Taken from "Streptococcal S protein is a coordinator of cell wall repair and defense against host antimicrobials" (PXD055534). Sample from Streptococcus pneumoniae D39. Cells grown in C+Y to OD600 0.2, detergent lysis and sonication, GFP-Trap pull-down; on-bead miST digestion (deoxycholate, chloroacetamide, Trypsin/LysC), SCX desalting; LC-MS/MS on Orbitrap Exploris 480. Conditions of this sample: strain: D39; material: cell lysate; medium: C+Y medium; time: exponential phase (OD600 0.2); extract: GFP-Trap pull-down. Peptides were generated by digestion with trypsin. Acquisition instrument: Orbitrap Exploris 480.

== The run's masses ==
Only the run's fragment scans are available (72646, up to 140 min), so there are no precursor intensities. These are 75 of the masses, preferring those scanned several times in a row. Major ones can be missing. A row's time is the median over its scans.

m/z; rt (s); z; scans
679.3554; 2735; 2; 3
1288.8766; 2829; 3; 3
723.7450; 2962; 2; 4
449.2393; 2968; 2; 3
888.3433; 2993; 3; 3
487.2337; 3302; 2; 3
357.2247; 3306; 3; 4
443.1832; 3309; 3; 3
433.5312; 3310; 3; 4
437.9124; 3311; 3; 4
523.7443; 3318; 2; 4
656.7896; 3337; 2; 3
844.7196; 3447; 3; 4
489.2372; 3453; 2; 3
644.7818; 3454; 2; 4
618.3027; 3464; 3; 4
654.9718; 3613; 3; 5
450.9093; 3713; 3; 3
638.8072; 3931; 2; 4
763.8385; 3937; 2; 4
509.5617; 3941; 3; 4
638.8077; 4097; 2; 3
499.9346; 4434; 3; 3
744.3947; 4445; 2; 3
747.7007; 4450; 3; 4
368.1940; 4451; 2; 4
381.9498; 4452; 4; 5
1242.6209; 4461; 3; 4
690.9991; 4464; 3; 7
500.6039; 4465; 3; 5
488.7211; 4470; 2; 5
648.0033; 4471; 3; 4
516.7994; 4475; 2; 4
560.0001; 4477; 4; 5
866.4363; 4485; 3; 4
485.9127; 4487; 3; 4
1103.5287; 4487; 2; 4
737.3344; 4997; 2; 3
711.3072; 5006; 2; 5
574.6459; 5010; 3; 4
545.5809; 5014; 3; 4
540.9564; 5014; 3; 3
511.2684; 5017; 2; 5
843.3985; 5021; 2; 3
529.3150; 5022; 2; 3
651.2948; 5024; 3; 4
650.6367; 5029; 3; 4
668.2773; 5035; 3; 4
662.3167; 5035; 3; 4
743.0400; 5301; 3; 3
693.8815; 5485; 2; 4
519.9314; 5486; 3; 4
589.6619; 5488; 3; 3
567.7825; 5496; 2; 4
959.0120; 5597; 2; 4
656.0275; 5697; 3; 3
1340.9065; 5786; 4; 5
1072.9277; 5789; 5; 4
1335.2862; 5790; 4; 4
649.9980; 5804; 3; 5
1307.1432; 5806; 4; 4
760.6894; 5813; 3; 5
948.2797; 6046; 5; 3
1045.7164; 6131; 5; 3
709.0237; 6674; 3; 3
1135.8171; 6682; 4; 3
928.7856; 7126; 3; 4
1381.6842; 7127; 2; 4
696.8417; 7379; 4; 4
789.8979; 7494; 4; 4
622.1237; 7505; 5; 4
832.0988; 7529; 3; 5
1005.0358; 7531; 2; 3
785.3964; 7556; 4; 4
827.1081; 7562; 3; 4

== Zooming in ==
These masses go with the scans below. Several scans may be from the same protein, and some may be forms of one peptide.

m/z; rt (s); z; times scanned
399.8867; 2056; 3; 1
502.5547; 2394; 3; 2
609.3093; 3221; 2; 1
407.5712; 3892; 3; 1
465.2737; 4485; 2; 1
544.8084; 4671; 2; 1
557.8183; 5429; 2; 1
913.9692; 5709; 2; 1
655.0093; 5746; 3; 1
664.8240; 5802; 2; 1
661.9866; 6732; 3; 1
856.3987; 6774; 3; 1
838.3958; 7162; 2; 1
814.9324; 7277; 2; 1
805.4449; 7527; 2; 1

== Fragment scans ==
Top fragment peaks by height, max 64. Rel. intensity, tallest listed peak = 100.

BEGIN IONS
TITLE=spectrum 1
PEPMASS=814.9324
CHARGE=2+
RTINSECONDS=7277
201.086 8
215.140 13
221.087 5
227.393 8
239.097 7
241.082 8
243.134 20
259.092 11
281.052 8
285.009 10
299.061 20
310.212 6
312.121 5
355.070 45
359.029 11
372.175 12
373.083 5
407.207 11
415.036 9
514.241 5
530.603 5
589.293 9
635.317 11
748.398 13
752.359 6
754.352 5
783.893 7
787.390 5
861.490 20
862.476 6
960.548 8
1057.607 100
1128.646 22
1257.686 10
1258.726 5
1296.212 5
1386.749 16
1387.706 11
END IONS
Sequence: IEEEAPVIIIDMTR (0.99)
From: Ribosome biogenesis GTPase A (SPD_1019, A0A0H2ZLM5)
Ion assignments: internal EA (201.086) | a2 (215.140) | internal EE-H2O (241.082) | b2 (243.134) | internal EE (259.092) | internal PVI (310.212) | b3 (372.175) | y3 (407.207) | y5 (635.317) | y6 (748.398) | y7 (861.490) | y8 (960.548) | y9 (1057.607) | y10 (1128.646) | y11 (1257.686) | y12 (1386.749)

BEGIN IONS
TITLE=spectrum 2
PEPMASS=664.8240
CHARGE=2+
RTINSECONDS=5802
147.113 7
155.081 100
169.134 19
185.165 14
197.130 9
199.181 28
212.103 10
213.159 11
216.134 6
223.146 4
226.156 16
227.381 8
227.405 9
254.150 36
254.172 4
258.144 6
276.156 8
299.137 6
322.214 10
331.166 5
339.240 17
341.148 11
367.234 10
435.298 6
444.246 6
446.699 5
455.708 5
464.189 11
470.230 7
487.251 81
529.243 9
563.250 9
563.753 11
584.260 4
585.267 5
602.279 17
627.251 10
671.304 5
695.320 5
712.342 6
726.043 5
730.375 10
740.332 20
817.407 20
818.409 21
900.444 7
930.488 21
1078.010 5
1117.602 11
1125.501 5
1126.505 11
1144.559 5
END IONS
Sequence: no reliable match

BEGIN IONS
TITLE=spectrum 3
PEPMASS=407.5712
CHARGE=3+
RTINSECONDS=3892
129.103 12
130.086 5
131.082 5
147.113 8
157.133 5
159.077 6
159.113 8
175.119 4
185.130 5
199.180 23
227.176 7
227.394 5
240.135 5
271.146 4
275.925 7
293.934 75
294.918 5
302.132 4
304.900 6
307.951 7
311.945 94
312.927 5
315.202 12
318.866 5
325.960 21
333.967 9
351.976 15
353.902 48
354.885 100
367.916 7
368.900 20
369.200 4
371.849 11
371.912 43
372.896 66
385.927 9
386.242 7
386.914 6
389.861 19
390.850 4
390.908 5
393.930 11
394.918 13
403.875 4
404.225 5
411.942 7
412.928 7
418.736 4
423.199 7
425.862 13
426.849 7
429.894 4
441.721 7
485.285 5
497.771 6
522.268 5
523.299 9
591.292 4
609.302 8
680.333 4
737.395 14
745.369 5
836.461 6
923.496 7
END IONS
Sequence: LLASVDVHAPAK (0.90)
From: Endopeptidase O (pepO, A0A0H2ZQ35)
Ion assignments: y1-H2O (129.103) | y1-NH3 (130.086) | y1 (147.113) | a2 (199.180) | b2 (227.176) | y3 (315.202) | y7²⁺ (369.200) | y4 (386.242) | y8²⁺ (418.736) | y10²⁺ (497.771) | y5 (523.299) | y7 (737.395) | y8 (836.461) | y9 (923.496)

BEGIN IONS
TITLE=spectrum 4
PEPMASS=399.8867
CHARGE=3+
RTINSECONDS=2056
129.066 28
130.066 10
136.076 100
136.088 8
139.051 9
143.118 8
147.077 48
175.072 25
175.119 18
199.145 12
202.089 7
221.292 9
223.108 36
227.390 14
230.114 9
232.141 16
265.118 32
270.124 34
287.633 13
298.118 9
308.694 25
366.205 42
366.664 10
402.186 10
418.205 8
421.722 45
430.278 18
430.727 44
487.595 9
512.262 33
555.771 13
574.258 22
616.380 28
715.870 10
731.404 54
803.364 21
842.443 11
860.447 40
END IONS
Sequence: unidentified

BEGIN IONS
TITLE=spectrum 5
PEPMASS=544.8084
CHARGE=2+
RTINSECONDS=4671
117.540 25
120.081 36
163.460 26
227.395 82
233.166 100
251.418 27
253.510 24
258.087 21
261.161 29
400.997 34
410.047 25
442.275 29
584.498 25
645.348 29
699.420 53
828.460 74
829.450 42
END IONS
Sequence: FIESAVAVPR (0.90)
From: D-alanine--D-alanyl carrier protein ligase (dltA, Q04HZ7)
Ion assignments: immonium F (120.081) | a2 (233.166) | b2 (261.161) | y4 (442.275) | y7 (699.420) | y8 (828.460)

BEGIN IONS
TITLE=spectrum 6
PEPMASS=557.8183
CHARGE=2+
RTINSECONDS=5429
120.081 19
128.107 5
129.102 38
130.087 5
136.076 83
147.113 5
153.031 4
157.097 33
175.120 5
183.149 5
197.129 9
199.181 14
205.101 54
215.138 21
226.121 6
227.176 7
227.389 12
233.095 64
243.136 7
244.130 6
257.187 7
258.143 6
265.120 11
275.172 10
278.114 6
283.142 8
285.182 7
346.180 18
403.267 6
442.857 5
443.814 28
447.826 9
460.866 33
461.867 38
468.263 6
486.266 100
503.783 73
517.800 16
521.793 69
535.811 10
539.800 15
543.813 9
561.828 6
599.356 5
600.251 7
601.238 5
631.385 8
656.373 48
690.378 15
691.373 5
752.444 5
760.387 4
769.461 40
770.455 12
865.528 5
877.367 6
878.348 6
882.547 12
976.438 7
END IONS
Sequence: TMIIGIPNAGK (0.99)
From: Ribosome biogenesis GTPase A (SPD_1019, A0A0H2ZLM5)
Ion assignments: y1-H2O (129.102) | y1-NH3 (130.087) | y1 (147.113) | a2 (205.101) | b2 (233.095) | y3-NH3 (258.143) | y3 (275.172) | internal PNA (283.142) | b3 (346.180) | y5 (486.266) | y6 (599.356) | y7 (656.373) | y8 (769.461) | y9-NH3 (865.528) | y9 (882.547)

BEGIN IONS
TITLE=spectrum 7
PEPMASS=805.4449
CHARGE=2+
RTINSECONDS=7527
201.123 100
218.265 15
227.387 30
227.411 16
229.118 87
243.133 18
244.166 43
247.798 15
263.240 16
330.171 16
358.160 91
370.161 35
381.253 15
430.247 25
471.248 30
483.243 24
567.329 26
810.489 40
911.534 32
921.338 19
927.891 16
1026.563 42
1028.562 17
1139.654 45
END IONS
Sequence: DLEILDTPGILWPK (0.99)
From: Ribosome biogenesis GTPase A (SPD_1019, A0A0H2ZLM5)
Ion assignments: a2 (201.123) | b2 (229.118) | internal LE (243.133) | y2 (244.166) | a3 (330.171) | b3 (358.160) | internal PGIL (381.253) | y3 (430.247) | b4 (471.248) | internal PGILW (567.329) | y7 (810.489) | y8 (911.534) | y9 (1026.563) | y10 (1139.654)

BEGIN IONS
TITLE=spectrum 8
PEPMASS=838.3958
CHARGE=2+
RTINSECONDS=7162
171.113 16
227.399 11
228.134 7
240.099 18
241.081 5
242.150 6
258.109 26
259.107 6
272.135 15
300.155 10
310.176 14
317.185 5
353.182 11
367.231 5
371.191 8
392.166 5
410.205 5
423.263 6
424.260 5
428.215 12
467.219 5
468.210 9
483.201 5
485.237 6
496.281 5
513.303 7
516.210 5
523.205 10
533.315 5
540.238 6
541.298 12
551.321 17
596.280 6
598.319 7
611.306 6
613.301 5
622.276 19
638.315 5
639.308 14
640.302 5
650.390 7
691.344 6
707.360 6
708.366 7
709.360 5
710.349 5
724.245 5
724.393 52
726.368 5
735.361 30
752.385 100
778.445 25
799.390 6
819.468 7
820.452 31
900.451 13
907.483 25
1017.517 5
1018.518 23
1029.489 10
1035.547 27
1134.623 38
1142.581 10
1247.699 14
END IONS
Sequence: EFQELETFADFTAK (0.85)
From: Endopeptidase O (pepO, A0A0H2ZQ35)
Ion assignments: b2-H2O (259.107) | b4-H2O (516.210) | y12-H2O²⁺ (691.344) | y7 (799.390) | y8 (900.451) | y9 (1029.489) | y10 (1142.581)

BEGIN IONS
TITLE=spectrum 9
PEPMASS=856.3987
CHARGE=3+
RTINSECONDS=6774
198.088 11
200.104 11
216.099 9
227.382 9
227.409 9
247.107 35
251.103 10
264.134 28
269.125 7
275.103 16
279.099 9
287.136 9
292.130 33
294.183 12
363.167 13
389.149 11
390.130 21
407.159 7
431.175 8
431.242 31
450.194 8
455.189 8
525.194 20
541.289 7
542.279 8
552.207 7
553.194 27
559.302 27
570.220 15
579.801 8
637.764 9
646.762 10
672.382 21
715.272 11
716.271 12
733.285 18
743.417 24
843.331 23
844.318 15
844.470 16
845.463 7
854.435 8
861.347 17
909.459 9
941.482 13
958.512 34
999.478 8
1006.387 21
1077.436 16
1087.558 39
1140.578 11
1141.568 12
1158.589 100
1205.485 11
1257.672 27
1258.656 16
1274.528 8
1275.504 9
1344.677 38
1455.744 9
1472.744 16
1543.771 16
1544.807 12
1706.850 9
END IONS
Sequence: QYDYYQYAQSVAENTAIQHFK (0.99)
From: Hydrolase, carbon-nitrogen family protein (SPD_0815, A0A0H2ZR25)
Ion assignments: internal QS-H2O (198.088) | internal AQ (200.104) | internal QS (216.099) | internal YD-CO (251.103) | a2 (264.134) | internal AQS-H2O (269.125) | b2-NH3 (275.103) | internal YD (279.099) | internal AQS (287.136) | b2 (292.130) | y2 (294.183) | internal QYA (363.167) | b3-H2O (389.149) | b3-NH3 (390.130) | b3 (407.159) | y3 (431.242) | y4-H2O (541.289) | y4-NH3 (542.279) | b4-H2O (552.207) | b4-NH3 (553.194) | y4 (559.302) | b4 (570.220) | y10²⁺ (579.801) | y5 (672.382) | b5-H2O (715.272) | b5 (733.285) | y6 (743.417) | b6-H2O (843.331) | b6-NH3 (844.318) | y7 (844.470) | b6 (861.347) | y16-NH3²⁺ (909.459) | y8-NH3 (941.482) | y8 (958.512) | y17²⁺ (999.478) | b7-H2O (1006.387) | b8-H2O (1077.436) | y9 (1087.558) | y10-H2O (1140.578) | y10-NH3 (1141.568) | y10 (1158.589) | b9-H2O (1205.485) | y11 (1257.672) | y12 (1344.677) | y13-NH3 (1455.744) | y13 (1472.744) | y14 (1543.771) | y15 (1706.850)

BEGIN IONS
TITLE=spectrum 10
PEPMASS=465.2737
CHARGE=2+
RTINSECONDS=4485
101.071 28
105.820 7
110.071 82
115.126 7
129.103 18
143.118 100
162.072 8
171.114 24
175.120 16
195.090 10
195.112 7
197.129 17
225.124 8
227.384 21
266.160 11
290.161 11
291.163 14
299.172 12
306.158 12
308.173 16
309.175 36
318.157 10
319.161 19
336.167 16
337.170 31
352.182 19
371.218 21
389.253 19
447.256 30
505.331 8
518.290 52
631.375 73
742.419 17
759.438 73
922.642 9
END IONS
Sequence: GIQIETLR (0.90)
From: Ribosome biogenesis GTPase A (SPD_1019, A0A0H2ZLM5)
Ion assignments: immonium Q (101.071) | a2 (143.118) | b2 (171.114) | y1 (175.120) | b3 (299.172) | y6-H2O²⁺ (371.218) | y3 (389.253) | y4 (518.290) | y5 (631.375) | y6-NH3 (742.419) | y6 (759.438)

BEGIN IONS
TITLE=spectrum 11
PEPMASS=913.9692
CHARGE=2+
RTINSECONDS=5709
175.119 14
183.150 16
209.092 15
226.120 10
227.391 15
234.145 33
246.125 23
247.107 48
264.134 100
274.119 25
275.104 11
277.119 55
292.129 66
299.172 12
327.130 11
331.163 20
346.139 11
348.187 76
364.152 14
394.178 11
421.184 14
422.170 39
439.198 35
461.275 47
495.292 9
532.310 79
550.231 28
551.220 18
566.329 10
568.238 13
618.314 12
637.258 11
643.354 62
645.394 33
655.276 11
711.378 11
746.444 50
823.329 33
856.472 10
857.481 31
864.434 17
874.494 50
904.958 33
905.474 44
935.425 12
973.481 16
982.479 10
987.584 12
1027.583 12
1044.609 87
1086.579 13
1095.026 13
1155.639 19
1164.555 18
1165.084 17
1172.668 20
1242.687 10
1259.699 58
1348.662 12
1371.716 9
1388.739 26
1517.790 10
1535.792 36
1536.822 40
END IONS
Sequence: QYFESQGIQTLAINSK (0.99)
From: Ribosome biogenesis GTPase A (SPD_1019, A0A0H2ZLM5)
Ion assignments: y2 (234.145) | a2 (264.134) | b2-H2O (274.119) | b2-NH3 (275.104) | internal FE (277.119) | b2 (292.129) | internal QGI (299.172) | y3-NH3 (331.163) | internal FES-H2O (346.139) | y3 (348.187) | internal FES (364.152) | b3-H2O (421.184) | b3-NH3 (422.170) | b3 (439.198) | y4 (461.275) | y5 (532.310) | b4-H2O (550.231) | b4-NH3 (551.220) | b4 (568.238) | b5-H2O (637.258) | y6 (645.394) | b5 (655.276) | y7 (746.444) | b7-NH3 (823.329) | y8-NH3 (857.481) | y8 (874.494) | precursor-H2O²⁺ (904.958) | b8-H2O (935.425) | y9 (987.584) | y10-NH3 (1027.583) | y10 (1044.609) | y11-NH3 (1155.639) | y11 (1172.668) | y12-NH3 (1242.687) | y12 (1259.699) | b12-H2O (1348.662) | y13-NH3 (1371.716) | y13 (1388.739) | y14-H2O (1517.790) | y14 (1535.792)

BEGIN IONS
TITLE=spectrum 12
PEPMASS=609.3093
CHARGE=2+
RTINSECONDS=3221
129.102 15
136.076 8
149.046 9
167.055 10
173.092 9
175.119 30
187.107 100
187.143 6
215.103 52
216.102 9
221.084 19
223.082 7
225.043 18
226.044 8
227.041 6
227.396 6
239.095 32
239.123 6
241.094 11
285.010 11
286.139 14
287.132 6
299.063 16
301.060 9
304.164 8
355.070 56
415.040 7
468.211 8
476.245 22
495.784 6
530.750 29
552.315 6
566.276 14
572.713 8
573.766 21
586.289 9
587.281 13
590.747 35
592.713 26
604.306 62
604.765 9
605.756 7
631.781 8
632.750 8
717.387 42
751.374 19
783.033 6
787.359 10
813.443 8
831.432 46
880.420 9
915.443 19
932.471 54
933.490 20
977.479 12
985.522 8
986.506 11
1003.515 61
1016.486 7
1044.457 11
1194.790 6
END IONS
Sequence: DVATNIQTAER (0.99)
From: Hydrolase, carbon-nitrogen family protein (SPD_0815, A0A0H2ZR25)
Ion assignments: internal AT (173.092) | y1 (175.119) | a2 (187.107) | b2 (215.103) | b3 (286.139) | y2-NH3 (287.132) | y2 (304.164) | y4 (476.245) | y5-H2O (586.289) | y5-NH3 (587.281) | y5 (604.306) | y6 (717.387) | y7 (831.432) | y8 (932.471) | y9 (1003.515)

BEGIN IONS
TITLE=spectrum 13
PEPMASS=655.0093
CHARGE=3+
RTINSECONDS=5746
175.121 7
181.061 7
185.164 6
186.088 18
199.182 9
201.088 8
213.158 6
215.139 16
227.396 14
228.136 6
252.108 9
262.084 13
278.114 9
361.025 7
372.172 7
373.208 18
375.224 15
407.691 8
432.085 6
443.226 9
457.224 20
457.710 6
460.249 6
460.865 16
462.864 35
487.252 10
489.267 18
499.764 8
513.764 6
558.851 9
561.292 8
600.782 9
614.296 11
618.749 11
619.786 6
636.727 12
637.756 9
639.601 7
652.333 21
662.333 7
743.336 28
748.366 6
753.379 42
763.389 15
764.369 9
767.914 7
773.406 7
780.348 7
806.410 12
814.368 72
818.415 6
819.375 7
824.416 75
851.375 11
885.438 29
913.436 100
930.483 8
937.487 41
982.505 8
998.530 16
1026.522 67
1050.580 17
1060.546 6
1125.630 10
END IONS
Sequence: AERQEEAVLLATYNLDK (0.99)
From: Hydrolase, carbon-nitrogen family protein (SPD_0815, A0A0H2ZR25)
Ion assignments: internal VL-CO (185.164) | b2 (201.088) | internal VL (213.158) | internal NL (228.136) | internal YN (278.114) | b6²⁺ (372.172) | y3 (375.224) | b7²⁺ (407.691) | b8²⁺ (457.224) | y8-H2O²⁺ (460.249) | y4 (489.267) | b9²⁺ (513.764) | b10-H2O²⁺ (561.292) | b5 (614.296) | y5 (652.333) | b6 (743.336) | y6 (753.379) | y7-H2O (806.410) | b7 (814.368) | y7 (824.416) | a8 (885.438) | b8 (913.436) | y8 (937.487) | a9 (998.530) | b9 (1026.522) | y9 (1050.580)

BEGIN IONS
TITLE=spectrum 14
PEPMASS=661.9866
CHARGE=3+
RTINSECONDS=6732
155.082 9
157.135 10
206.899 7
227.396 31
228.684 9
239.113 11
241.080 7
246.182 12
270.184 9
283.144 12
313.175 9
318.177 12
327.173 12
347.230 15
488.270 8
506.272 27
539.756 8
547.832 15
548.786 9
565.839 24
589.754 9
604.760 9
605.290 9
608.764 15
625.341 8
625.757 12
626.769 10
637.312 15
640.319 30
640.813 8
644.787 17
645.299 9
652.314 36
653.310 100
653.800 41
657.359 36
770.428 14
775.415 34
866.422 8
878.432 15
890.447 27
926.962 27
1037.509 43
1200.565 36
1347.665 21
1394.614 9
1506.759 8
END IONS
Sequence: MPGITHFYFDGEELTVK (0.99)
From: D-alanine--D-alanyl carrier protein ligase (dltA, Q04HZ7)
Ion assignments: y2 (246.182) | y3 (347.230) | internal PGITH (506.272) | b6 (637.312) | y7 (775.415) | y15²⁺ (878.432) | y8 (890.447) | y16²⁺ (926.962) | y9 (1037.509) | y10 (1200.565) | y11 (1347.665)

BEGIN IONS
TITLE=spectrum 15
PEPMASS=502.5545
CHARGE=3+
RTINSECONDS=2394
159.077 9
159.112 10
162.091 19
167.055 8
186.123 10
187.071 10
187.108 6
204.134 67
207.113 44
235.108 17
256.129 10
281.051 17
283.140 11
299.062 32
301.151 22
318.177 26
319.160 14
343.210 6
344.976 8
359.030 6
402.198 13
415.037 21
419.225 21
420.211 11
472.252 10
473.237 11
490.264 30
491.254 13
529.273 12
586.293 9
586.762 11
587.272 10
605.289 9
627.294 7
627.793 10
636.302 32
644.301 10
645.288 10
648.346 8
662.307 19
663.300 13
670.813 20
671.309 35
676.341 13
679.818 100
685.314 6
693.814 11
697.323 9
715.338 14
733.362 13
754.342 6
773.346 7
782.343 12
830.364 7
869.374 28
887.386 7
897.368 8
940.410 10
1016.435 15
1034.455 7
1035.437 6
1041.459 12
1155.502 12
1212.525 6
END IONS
Sequence: no reliable match

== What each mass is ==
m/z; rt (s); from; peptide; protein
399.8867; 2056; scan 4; not assigned; -
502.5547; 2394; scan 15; not assigned; -
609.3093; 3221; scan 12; DVATNIQTAER; Hydrolase, carbon-nitrogen family protein (A0A0H2ZR25)
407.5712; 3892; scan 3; LLASVDVHAPAK; pepO
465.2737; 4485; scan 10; GIQIETLR; Ribosome biogenesis GTPase A (A0A0H2ZLM5)
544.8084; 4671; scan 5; FIESAVAVPR; dltA
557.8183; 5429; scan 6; TMIIGIPNAGK; Ribosome biogenesis GTPase A (A0A0H2ZLM5)
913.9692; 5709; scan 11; QYFESQGIQTLAINSK; Ribosome biogenesis GTPase A (A0A0H2ZLM5)
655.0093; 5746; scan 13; AERQEEAVLLATYNLDK; Hydrolase, carbon-nitrogen family protein (A0A0H2ZR25)
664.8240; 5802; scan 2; not assigned; -
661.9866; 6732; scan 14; MPGITHFYFDGEELTVK; dltA
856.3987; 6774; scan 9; QYDYYQYAQSVAENTAIQHFK; Hydrolase, carbon-nitrogen family protein (A0A0H2ZR25)
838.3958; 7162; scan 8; EFQELETFADFTAK; pepO
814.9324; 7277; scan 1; IEEEAPVIIIDMTR; Ribosome biogenesis GTPase A (A0A0H2ZLM5)
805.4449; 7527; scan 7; DLEILDTPGILWPK; Ribosome biogenesis GTPase A (A0A0H2ZLM5)

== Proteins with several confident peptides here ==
- Scans 1, 6, 7, 10 and 11: 5 peptides of Ribosome biogenesis GTPase A (SPD_1019, A0A0H2ZLM5). These scans cover residues 74-89, 116-134, 167-180 and 231-244 of its 283 residues.
- Scans 3 and 8: 2 peptides of Endopeptidase O (pepO, A0A0H2ZQ35). These scans cover residues 92-105 and 583-594 of its 630 residues.
- Scans 5 and 14: 2 peptides of D-alanine--D-alanyl carrier protein ligase (dltA, Q04HZ7). These scans cover residues 266-282 and 430-439 of its 516 residues.
- Scans 9, 12 and 13: 3 peptides of Hydrolase, carbon-nitrogen family protein (SPD_0815, A0A0H2ZR25). These scans cover residues 16-26, 55-75 and 251-267 of its 291 residues.